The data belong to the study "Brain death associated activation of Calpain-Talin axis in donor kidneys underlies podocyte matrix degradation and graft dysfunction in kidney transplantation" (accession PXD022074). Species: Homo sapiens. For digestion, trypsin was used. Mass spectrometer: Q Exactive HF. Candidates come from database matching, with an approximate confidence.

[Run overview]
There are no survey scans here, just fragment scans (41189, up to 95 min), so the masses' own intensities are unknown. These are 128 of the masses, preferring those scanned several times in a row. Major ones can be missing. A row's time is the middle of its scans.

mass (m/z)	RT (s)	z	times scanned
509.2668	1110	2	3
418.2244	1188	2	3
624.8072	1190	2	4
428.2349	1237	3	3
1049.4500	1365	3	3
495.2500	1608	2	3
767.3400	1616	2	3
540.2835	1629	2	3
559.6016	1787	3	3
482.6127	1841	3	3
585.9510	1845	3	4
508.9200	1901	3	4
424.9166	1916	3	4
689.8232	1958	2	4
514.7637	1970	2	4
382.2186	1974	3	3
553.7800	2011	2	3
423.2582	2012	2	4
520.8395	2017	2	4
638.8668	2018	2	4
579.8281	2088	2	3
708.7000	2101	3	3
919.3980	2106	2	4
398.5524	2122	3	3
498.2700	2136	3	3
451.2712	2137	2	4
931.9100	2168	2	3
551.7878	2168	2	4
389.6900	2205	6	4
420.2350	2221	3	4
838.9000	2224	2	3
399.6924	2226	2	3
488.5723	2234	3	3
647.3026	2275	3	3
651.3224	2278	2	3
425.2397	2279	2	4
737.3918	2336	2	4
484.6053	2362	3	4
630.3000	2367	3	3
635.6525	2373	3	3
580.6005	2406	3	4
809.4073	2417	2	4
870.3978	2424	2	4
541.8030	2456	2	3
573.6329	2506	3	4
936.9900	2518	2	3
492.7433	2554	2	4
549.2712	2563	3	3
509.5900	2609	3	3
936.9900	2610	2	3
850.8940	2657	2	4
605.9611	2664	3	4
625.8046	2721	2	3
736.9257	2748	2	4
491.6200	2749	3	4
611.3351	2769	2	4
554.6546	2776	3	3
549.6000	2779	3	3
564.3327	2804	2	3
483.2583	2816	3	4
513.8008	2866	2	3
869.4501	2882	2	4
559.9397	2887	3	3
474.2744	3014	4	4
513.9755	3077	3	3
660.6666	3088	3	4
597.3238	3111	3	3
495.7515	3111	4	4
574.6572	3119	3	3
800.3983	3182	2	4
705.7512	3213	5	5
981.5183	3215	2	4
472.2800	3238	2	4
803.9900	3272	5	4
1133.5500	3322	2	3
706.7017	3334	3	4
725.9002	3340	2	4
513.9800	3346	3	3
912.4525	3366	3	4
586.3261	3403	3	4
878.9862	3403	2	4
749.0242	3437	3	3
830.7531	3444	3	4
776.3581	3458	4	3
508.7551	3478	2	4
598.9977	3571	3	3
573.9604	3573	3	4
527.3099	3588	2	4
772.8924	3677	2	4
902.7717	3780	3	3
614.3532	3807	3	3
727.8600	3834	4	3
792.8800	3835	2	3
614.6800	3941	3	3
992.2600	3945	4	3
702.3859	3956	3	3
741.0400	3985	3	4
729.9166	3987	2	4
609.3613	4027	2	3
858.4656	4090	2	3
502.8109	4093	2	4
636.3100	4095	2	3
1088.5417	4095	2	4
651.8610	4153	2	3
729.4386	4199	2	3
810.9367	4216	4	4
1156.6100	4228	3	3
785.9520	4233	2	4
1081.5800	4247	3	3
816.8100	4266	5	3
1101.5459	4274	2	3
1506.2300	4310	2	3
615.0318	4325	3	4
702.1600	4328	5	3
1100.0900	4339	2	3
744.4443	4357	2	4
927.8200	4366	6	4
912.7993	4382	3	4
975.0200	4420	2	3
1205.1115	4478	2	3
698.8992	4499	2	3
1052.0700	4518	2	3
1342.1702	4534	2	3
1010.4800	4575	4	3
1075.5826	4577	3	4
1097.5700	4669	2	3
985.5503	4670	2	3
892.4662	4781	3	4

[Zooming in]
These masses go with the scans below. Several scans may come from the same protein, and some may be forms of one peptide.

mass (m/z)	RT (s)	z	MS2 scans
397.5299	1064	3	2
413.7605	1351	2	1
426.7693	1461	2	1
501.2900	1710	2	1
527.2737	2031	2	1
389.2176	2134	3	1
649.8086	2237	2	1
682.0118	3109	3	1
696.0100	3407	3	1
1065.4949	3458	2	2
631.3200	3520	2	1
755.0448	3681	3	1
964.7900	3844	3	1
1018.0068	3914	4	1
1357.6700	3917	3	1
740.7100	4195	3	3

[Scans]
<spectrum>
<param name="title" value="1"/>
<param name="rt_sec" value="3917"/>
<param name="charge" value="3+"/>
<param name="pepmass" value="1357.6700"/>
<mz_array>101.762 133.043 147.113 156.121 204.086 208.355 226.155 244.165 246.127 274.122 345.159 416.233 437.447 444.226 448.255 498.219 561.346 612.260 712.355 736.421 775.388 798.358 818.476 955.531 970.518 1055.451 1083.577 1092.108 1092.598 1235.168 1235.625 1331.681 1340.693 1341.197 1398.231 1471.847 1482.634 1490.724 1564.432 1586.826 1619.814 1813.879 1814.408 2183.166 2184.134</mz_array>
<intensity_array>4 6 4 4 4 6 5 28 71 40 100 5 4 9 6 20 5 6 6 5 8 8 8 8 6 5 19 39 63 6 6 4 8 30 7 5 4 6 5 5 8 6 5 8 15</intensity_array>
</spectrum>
Best candidate: C[Carbamidomethyl]IAVGESDGSIWN[Deamidated]PDGIDPKELEDFKLQHGSILGFPK as its M+1 isotope
Confidence in the match: 70%
Competing matches: C[Carbamidomethyl]IAVGESDGSIWNPDGIDPKELEDFKLQ[Deamidated]HGSILGFPK as its M+1 isotope (15%)
From: Glutamate dehydrogenase 1, mitochondrial (GLUD1, P00367) (or a close relative)
Ion assignments for the leading candidate:
y1+	147.113
y2+	244.165
y4+	448.255
y5+	561.346
y8+	818.476
y9+	955.531
y10+	1083.577
y13+	1471.847
y13++	736.421
y19+	2183.166
y19++	1092.108
y24++	1340.693
y25++	1398.231
y29++	1619.814
y33++	1813.879
b2+	274.122
b3+	345.159
b4+	444.226
y2-H2O+	226.155
y17-H2O++	970.518
y24-H2O++	1331.681
a1+	133.043
a2+	246.127
a4+	416.233
int. PDGID	498.219
int. PKELED	712.355
y24++ iso1	1341.197

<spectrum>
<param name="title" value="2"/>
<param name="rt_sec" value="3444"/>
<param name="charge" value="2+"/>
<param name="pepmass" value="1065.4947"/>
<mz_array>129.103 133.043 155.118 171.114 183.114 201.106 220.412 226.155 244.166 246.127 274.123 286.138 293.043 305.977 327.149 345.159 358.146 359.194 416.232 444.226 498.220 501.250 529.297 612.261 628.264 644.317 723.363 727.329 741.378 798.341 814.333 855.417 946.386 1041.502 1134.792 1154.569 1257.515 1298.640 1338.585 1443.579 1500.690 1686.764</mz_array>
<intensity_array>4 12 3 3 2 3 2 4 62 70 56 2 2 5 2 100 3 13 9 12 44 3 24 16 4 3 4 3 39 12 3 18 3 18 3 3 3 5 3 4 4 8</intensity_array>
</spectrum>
Best candidate: C[Carbamidomethyl]IAVGESDGSIWNPDGIDPK
Confidence in the match: 99%
From: Glutamate dehydrogenase 1, mitochondrial (GLUD1, P00367) (or a close relative)
Ion assignments:
y2+	244.166
y3+	359.194
y5+	529.297
y6+	644.317
y7+	741.378
y8+	855.417
y9+	1041.502
y10+	1154.569
y12+	1298.640
y14+	1500.690
y16+	1686.764
b2+	274.123
b3+	345.159
b4+	444.226
b5+	501.250
y1-H2O+	129.103
y2-H2O+	226.155
y7-H2O+	723.363
b3-H2O+	327.149
b8-H2O+	814.333
a1+	133.043
a2+	246.127
a4+	416.232
int. AV	171.114
int. VGE	286.138
int. PDGID	498.220

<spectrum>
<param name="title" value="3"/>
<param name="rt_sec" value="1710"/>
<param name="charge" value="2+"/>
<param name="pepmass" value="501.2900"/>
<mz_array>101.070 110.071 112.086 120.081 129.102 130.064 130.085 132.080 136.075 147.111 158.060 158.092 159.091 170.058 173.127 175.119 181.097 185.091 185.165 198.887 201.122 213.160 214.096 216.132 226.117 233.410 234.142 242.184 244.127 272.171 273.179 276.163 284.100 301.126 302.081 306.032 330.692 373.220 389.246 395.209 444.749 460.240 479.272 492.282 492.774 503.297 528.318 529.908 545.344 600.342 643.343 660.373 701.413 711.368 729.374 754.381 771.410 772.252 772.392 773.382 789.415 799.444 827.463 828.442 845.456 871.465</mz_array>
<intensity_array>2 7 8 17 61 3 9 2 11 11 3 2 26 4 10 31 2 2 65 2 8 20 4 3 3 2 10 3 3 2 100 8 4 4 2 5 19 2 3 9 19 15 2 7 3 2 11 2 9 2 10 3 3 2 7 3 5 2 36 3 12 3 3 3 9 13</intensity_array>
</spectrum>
Best candidate: LVEDLRTR
Confidence in the match: 98%
From: Glutamate dehydrogenase 1, mitochondrial (GLUD1, P00367)
Ion assignments:
y1+	175.119
y2+	276.163
y4+	545.344
y4++	273.179
y5+	660.373
y5++	330.692
y6+	789.415
y6++	395.209
y7++	444.749
b2+	213.160
b7+	827.463
y1-NH3+	158.092
y4-NH3+	528.318
y5-NH3+	643.343
y6-H2O+	771.410
y6-NH3+	772.392
y7-NH3+	871.465
a2+	185.165
precursor-H2O++	492.282
precursor-NH3++	492.774
imm. R-NH3	112.086

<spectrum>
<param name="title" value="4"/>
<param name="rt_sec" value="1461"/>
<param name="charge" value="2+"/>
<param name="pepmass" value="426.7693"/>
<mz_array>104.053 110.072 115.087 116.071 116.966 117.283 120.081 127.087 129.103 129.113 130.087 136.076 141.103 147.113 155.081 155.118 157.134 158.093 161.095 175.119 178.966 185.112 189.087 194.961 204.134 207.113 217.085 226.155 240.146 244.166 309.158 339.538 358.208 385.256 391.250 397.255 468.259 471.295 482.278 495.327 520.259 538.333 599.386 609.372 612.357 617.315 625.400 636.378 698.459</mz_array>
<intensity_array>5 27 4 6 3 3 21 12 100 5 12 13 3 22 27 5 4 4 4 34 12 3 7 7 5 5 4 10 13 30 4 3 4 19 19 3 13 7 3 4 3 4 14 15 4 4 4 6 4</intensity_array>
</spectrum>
Best candidate: [Delta:H(2)C(2)]-AGVKINPK
Confidence in the match: 75%
From: Glutamate dehydrogenase 1, mitochondrial (GLUD1, P00367) (or a close relative), if the peptide is right
Ion assignments:
y1+	147.113
y2+	244.166
y3+	358.208
y4+	471.295
y5+	599.386
y6+	698.459
b2+	155.081
b5+	495.327
b6+	609.372
y1-H2O+	129.103
y1-NH3+	130.087
a2+	127.087
a3+	226.155

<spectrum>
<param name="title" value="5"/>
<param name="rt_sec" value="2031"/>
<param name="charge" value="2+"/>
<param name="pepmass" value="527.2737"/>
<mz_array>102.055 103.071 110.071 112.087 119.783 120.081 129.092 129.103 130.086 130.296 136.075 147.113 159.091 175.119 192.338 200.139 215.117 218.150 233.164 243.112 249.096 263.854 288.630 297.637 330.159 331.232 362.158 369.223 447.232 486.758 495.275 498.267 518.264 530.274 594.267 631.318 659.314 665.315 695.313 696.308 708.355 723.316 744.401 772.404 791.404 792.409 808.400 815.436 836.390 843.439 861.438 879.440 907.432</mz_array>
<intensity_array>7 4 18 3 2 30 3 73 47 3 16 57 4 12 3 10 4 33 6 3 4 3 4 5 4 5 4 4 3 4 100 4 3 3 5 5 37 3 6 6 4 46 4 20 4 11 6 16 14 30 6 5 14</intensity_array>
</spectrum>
Best candidate: [Acetyl]-RFTM[Oxidation]ELAK
Confidence in the match: 75%
From: Glutamate dehydrogenase 1, mitochondrial (GLUD1, P00367) (or a close relative), if the peptide is right
Ion assignments:
y1+	147.113
y2+	218.150
y3+	331.232
y6+	708.355
b3+	447.232
b4+	594.267
b4++	297.637
b5+	723.316
b5++	362.158
b6+	836.390
b7+	907.432
y1-H2O+	129.103
y1-NH3+	130.086
y2-H2O+	200.139
b4-CH4SO+	530.274
b4-H2O++	288.630
b5-CH4SO+	659.314
a5+	695.313
a6+	808.400
a7+	879.440
precursor-CH4SO++	495.275
precursor-H2O++	518.264
imm. E	102.055
imm. R-NH3	112.087
imm. F	120.081

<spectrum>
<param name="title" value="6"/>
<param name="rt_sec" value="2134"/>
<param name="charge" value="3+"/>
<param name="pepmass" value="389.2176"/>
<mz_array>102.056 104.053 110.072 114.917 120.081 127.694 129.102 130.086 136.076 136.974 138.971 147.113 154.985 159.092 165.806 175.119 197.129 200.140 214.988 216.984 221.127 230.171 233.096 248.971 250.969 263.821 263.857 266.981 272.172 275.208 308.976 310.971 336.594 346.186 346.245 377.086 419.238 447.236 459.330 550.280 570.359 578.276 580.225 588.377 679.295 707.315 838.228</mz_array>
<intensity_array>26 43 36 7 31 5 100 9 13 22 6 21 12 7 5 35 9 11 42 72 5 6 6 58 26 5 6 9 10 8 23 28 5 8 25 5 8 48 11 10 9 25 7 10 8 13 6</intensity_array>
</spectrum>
Best candidate: [Acetyl]-RFTMELAKK
Confidence in the match: 80%
From: Glutamate dehydrogenase 1, mitochondrial (GLUD1, P00367) (or a close relative), if the peptide is right
Ion assignments:
y1+	147.113
y2+	275.208
y3+	346.245
y4+	459.330
y4++	230.171
y5+	588.377
b2+	346.186
b3+	447.236
b4+	578.276
b5+	707.315
y1-H2O+	129.102
y1-NH3+	130.086
y5-H2O+	570.359
a3+	419.238
a4+	550.280
imm. E	102.056
imm. M	104.053
imm. F	120.081

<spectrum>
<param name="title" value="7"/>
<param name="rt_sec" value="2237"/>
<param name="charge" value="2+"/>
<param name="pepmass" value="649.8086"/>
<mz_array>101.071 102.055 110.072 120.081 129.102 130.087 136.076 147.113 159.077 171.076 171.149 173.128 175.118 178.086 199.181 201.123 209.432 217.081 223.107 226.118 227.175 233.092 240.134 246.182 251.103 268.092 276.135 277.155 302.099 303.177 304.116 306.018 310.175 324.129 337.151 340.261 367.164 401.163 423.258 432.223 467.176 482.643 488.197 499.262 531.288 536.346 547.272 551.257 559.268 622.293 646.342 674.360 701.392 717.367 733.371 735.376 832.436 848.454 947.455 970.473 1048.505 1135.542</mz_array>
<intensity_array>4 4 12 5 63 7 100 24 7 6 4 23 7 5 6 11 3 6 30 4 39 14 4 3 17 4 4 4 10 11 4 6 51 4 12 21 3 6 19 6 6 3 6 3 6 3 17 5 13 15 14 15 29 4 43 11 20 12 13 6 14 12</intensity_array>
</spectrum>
Best candidate: YSTDVSVD[Carbamidomethyl]EVK
Confidence in the match: 40%
Competing matches: YSTDVSVDE[Carbamidomethyl]VK (35%)
Same sequence; the site is what is uncertain.
From: Glutamate dehydrogenase 1, mitochondrial (GLUD1, P00367) (or a close relative), if the peptide is right
Ion assignments for the leading candidate:
y1+	147.113
y2+	246.182
y4+	547.272
y5+	646.342
y6+	733.371
y7+	832.436
y8+	947.455
y9+	1048.505
y10+	1135.542
b2+	251.103
b4+	467.176
y1-H2O+	129.102
y1-NH3+	130.087
y10-H2O++	559.268
b2-H2O+	233.092
a2+	223.107
int. TD	217.081
int. D[Carbamidomethyl]E	302.099
int. STD	304.116
int. VD[Carbamidomethyl]E	401.163
int. SVD[Carbamidomethyl]E	488.197
imm. E	102.055
imm. Y	136.076

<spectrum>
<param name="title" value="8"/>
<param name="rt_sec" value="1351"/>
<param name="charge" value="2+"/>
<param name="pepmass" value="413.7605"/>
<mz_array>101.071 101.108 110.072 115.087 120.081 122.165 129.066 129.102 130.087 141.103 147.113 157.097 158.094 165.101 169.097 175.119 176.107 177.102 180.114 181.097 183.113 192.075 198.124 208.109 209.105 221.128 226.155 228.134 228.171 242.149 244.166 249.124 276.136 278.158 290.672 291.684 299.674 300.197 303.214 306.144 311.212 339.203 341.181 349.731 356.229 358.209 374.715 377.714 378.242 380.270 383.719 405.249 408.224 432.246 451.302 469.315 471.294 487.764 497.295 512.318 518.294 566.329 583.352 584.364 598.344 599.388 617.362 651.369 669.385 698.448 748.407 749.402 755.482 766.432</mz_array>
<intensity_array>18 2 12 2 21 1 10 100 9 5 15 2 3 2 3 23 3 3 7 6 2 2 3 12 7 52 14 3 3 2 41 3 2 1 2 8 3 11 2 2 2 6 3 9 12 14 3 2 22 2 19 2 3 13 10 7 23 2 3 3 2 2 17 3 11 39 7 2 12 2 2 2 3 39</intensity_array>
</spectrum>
Best candidate: AGVKINPK
Confidence in the match: 99%
From: Glutamate dehydrogenase 1, mitochondrial (GLUD1, P00367) (or a close relative)
Ion assignments:
y1+	147.113
y2+	244.166
y3+	358.209
y4+	471.294
y5+	599.388
y5++	300.197
y6+	698.448
y6++	349.731
y7+	755.482
y7++	378.242
b2+	129.066
b3+	228.134
b4+	356.229
b5+	469.315
b6+	583.352
y1-H2O+	129.102
y1-NH3+	130.087
y3-NH3+	341.181
y5-NH3++	291.684
b4-NH3+	339.203
b5-H2O+	451.302
b5-H2O++	226.155
b6-NH3+	566.329
a2+	101.071
precursor-NH3++	405.249
int. GV	157.097
int. VK	228.171
imm. K	101.108

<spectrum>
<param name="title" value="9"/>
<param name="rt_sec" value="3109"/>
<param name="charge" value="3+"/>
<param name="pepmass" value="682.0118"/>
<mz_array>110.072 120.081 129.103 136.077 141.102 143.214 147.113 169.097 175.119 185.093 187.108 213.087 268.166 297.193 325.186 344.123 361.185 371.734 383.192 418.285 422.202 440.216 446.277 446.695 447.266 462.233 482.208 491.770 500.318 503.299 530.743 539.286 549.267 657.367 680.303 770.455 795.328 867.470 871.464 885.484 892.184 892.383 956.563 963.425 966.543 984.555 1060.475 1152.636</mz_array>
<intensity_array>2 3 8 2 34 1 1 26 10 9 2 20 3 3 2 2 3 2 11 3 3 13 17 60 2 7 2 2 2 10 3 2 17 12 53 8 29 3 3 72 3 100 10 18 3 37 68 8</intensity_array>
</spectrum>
Best candidate: KGFIGPGIDVPAPDMSTGER
Confidence in the match: 99%
From: Glutamate dehydrogenase 1, mitochondrial (GLUD1, P00367)
Ion assignments:
y1+	175.119
y3+	361.185
y4+	462.233
y5+	549.267
y6+	680.303
y7+	795.328
y8+	892.383
y8++	446.695
y9+	963.425
y9++	482.208
y10+	1060.475
y10++	530.743
b4+	446.277
b5+	503.299
b7+	657.367
b8+	770.455
b9+	885.484
b10+	984.555
b12+	1152.636
b2-NH3+	169.097
b9-H2O+	867.470
b10-H2O+	966.543
a4+	418.285
a10+	956.563
int. PD-CO	185.093
int. PD	213.087
int. IGP	268.166
int. IGPG	325.186
int. PGID	383.192
imm. F	120.081

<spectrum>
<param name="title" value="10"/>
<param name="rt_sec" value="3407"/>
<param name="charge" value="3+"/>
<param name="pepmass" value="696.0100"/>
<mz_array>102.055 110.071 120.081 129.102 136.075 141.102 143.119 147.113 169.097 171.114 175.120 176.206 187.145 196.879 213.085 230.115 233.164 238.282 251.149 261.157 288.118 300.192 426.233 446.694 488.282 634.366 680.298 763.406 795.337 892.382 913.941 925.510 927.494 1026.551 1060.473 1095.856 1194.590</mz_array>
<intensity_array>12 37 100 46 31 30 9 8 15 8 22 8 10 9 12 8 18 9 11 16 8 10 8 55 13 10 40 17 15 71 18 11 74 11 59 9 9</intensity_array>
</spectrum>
Best candidate: not identified

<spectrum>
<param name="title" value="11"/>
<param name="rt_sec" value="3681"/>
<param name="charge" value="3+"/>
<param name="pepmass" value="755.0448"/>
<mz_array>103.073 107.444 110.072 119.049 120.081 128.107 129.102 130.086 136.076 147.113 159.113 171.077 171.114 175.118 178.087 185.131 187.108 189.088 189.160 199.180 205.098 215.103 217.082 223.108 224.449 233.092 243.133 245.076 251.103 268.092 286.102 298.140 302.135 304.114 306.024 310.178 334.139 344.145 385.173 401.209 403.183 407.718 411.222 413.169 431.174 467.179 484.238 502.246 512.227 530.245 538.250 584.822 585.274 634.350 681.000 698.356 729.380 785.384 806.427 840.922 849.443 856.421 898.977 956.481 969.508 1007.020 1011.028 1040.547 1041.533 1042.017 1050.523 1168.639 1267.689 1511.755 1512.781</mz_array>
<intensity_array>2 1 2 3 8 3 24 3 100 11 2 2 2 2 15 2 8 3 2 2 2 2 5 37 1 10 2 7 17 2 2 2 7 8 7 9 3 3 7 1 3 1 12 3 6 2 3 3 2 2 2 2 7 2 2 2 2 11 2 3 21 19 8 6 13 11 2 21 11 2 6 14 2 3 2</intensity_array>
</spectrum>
Best candidate: unassigned

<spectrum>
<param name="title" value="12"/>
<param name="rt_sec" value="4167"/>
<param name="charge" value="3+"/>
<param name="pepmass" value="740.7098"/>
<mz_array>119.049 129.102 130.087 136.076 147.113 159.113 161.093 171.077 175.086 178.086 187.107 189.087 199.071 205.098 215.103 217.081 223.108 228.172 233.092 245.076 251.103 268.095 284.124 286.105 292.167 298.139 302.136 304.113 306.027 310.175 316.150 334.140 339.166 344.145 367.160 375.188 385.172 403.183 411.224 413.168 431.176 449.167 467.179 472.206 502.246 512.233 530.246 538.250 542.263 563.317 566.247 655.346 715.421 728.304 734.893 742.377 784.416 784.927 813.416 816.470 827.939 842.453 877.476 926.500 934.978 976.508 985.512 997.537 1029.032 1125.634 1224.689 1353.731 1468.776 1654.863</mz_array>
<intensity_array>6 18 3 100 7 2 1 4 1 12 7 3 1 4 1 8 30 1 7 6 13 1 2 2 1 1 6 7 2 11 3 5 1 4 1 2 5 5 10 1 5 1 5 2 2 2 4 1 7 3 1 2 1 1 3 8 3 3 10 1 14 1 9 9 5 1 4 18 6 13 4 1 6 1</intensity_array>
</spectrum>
Best candidate: YSTDVSVDEVKALASLMTYK
Confidence in the match: 99%
From: Glutamate dehydrogenase 1, mitochondrial (GLUD1, P00367) (or a close relative)
Ion assignments:
y1+	147.113
y2+	310.175
y3+	411.224
y4+	542.263
y5+	655.346
y6+	742.377
y7+	813.416
y8+	926.500
y9+	997.537
y10+	1125.634
y10++	563.317
y11+	1224.689
y12+	1353.731
y13+	1468.776
y13++	734.893
y14++	784.416
y15+	1654.863
y15++	827.939
y16++	877.476
y17++	934.978
y18++	985.512
y19++	1029.032
b2+	251.103
b4+	467.179
b5+	566.247
y1-H2O+	129.102
y1-NH3+	130.087
y2-H2O+	292.167
y18-H2O++	976.508
b2-H2O+	233.092
b3-H2O+	334.140
b4-H2O+	449.167
a2+	223.108
a5+	538.250
int. VS-CO	159.113
int. ST-CO	161.093
int. ST-H2O	171.077
int. VS	187.107
int. ST	189.087
int. TD-H2O	199.071
int. DV	215.103
int. TD	217.081
int. VK	228.172
int. DE	245.076
int. DVS-H2O	284.124
int. STD-H2O	286.105
int. TDV-H2O	298.139
int. DVS	302.136
int. STD	304.113
int. TDV	316.150
int. VDE	344.145
int. STDV	403.183
int. SVDE	431.176
imm. Y	136.076

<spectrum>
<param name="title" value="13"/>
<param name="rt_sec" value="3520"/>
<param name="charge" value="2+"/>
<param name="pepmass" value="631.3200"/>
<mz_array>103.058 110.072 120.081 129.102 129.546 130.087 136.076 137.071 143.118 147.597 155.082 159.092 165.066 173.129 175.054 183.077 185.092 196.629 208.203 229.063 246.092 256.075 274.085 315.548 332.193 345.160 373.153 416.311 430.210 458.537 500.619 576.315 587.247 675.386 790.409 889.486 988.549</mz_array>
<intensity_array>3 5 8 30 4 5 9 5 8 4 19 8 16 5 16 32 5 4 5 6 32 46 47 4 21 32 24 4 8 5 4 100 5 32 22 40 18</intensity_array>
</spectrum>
Best candidate: [Acetyl]-C[Carbamidomethyl]AVVDVPFGGAK
Confidence in the match: 85%
From: Glutamate dehydrogenase 1, mitochondrial (GLUD1, P00367) (or a close relative)
Ion assignments:
y4+	332.193
y6+	576.315
y7+	675.386
y8+	790.409
y9+	889.486
y10+	988.549
b2+	274.085
b3+	373.153
b5+	587.247
y1-H2O+	129.102
y1-NH3+	130.087
b2-H2O+	256.075
a1+	175.054
a2+	246.092
a3+	345.160
int. PFGGA	430.210
imm. F	120.081

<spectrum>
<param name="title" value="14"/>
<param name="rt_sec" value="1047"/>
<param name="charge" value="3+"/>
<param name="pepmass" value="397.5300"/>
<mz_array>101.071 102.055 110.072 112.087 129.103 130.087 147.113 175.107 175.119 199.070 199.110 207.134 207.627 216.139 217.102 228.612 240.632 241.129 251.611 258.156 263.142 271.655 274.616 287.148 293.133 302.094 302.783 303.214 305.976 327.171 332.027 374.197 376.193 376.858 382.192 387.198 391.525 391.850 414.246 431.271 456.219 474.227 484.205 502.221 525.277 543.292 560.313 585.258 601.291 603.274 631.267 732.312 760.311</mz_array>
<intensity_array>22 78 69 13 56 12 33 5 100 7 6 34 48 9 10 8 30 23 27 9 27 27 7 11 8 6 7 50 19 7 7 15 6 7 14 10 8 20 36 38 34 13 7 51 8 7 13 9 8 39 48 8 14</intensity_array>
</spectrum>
Best candidate: TRES[Formyl]EEQKR
Confidence in the match: 65%
From: Glutamate dehydrogenase 1, mitochondrial (GLUD1, P00367), if the peptide is right
Ion assignments:
y1+	175.119
y2+	303.214
y3+	431.271
y3++	216.139
y4+	560.313
b2+	258.156
b3+	387.198
b4+	502.221
b5+	631.267
b6+	760.311
y3-NH3+	414.246
y3-NH3++	207.627
y4-NH3+	543.292
y4-H2O++	271.655
b2-NH3+	241.129
a4+	474.227
a5+	603.274
a6+	732.312
precursor-H2O+++	391.525
precursor-NH3+++	391.850
imm. Q	101.071
imm. E	102.055
imm. R-NH3	112.087

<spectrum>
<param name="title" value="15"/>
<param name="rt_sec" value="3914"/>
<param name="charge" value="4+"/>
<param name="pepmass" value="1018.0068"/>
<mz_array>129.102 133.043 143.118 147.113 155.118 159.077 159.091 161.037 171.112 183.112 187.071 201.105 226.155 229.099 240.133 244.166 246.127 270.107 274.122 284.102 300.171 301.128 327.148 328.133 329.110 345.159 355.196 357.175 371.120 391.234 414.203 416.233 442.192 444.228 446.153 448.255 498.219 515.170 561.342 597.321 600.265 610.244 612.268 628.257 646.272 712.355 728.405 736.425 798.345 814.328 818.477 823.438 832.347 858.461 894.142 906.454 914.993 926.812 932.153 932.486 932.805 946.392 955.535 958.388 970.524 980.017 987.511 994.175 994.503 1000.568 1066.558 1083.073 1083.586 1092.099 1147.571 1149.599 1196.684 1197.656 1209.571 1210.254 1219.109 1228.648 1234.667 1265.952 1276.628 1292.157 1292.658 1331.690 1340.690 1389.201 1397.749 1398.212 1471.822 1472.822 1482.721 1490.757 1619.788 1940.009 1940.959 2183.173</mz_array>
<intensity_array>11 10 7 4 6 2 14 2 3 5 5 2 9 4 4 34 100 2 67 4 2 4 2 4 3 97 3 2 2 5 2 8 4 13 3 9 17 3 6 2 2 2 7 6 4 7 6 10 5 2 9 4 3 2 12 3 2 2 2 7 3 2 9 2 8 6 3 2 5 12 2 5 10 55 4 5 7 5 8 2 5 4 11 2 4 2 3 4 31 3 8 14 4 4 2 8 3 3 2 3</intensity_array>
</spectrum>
Compared with scan 2, this peptide measures about 1939.02 Da heavier. The peaks in common include that scan's b2+, b3+, b4+ and y2+.
Best candidate: C[Carbamidomethyl]IAVGESDGSIWNPDGIDPKELEDFKLQHGSILGFPK
Confidence in the match: 99%
From: Glutamate dehydrogenase 1, mitochondrial (GLUD1, P00367) (or a close relative)
Ion assignments:
y1+	147.113
y2+	244.166
y3+	391.234
y4+	448.255
y5+	561.342
y8+	818.477
y9+	955.535
y10+	1083.586
y11+	1196.684
y13+	1471.822
y13++	736.425
y15++	858.461
y16++	914.993
y19+	2183.173
y19++	1092.099
y19+++	728.405
y20++	1149.599
y22++	1234.667
y22+++	823.438
y23++	1292.157
y24++	1340.690
y24+++	894.142
y25++	1397.749
y25+++	932.153
y26++	1490.757
y26+++	994.175
y35+++	1265.952
b2+	274.122
b3+	345.159
b4+	444.228
b8+	832.347
y1-H2O+	129.102
y2-H2O+	226.155
y10-NH3+	1066.558
y17-H2O+	1940.009
y17-H2O++	970.524
y19-H2O++	1083.073
y21-NH3++	1197.656
y24-H2O++	1331.690
y25-NH3++	1389.201
b3-H2O+	327.148
b8-H2O+	814.328
b10-H2O+	958.388
a1+	133.043
a2+	246.127
a4+	416.233
int. AV-CO	143.118
int. GE-CO	159.077
int. AV	171.112
int. GE	187.071
int. PDG	270.107
int. IW	300.171
int. WN	301.128
int. PKE	355.196
int. AVGE	357.175
int. PDGID	498.219
int. PKELE	597.321
int. PKELED	712.355
imm. W	159.091
y26+++ iso1	994.503
y23++ iso1	1292.658
y13+ iso1	1472.822

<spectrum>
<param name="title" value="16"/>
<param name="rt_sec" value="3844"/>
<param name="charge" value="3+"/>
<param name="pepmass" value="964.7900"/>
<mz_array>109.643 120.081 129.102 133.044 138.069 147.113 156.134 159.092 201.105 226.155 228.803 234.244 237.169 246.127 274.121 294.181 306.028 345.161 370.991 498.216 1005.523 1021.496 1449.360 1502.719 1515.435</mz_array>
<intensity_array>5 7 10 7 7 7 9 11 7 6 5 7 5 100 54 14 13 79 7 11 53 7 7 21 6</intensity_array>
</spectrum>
Best candidate: C[Carbamidomethyl]IAVGESDGSIWNPDGIDPKELEDFK as its M+1 isotope
Confidence in the match: 55%
From: Glutamate dehydrogenase 1, mitochondrial (GLUD1, P00367) (or a close relative), if the peptide is right
Ion assignments:
y1+	147.113
y2+	294.181
y8+	1005.523
y13+	1502.719
b2+	274.121
b3+	345.161
y1-H2O+	129.102
y18-H2O++	1021.496
a1+	133.044
a2+	246.127
int. PK	226.155
int. PDGID	498.216
imm. F	120.081
imm. W	159.092

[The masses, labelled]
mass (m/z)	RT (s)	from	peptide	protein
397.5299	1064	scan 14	TRES[Formyl]EEQKR (uncertain)	GLUD1, if the peptide is right
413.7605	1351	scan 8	AGVKINPK	GLUD1 (or a close relative)
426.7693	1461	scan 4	[Delta:H(2)C(2)]-AGVKINPK (uncertain)	GLUD1 (or a close relative), if the peptide is right
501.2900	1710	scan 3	LVEDLRTR	GLUD1
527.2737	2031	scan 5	[Acetyl]-RFTM[Oxidation]ELAK (uncertain)	GLUD1 (or a close relative), if the peptide is right
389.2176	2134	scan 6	[Acetyl]-RFTMELAKK (uncertain)	GLUD1 (or a close relative), if the peptide is right
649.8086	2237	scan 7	YSTDVSVD[Carbamidomethyl]EVK (only a guess)	GLUD1 (or a close relative), if the peptide is right
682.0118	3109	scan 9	KGFIGPGIDVPAPDMSTGER	GLUD1
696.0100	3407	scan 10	unknown	-
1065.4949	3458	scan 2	C[Carbamidomethyl]IAVGESDGSIWNPDGIDPK	GLUD1 (or a close relative)
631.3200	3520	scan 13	[Acetyl]-C[Carbamidomethyl]AVVDVPFGGAK	GLUD1 (or a close relative)
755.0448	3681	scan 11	unknown	-
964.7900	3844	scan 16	C[Carbamidomethyl]IAVGESDGSIWNPDGIDPKELEDFK as its M+1 isotope (uncertain)	GLUD1 (or a close relative), if the peptide is right
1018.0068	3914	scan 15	C[Carbamidomethyl]IAVGESDGSIWNPDGIDPKELEDFKLQHGSILGFPK	GLUD1 (or a close relative)
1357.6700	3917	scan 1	C[Carbamidomethyl]IAVGESDGSIWN[Deamidated]PDGIDPKELEDFKLQHGSILGFPK as its M+1 isotope (uncertain)	GLUD1 (or a close relative)
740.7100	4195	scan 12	YSTDVSVDEVKALASLMTYK	GLUD1 (or a close relative)

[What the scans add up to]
- Scans 1, 2, 3, 8, 9, 12, 13 and 15: 7 peptides of Glutamate dehydrogenase 1, mitochondrial (GLUD1, P00367). These scans cover residues 85-92, 152-191, 212-231 and 327-363 of its 558 residues. 5 of the peptides could also come from a close relative. Scans 4, 5, 6, 7, 14 and 16 may belong here too.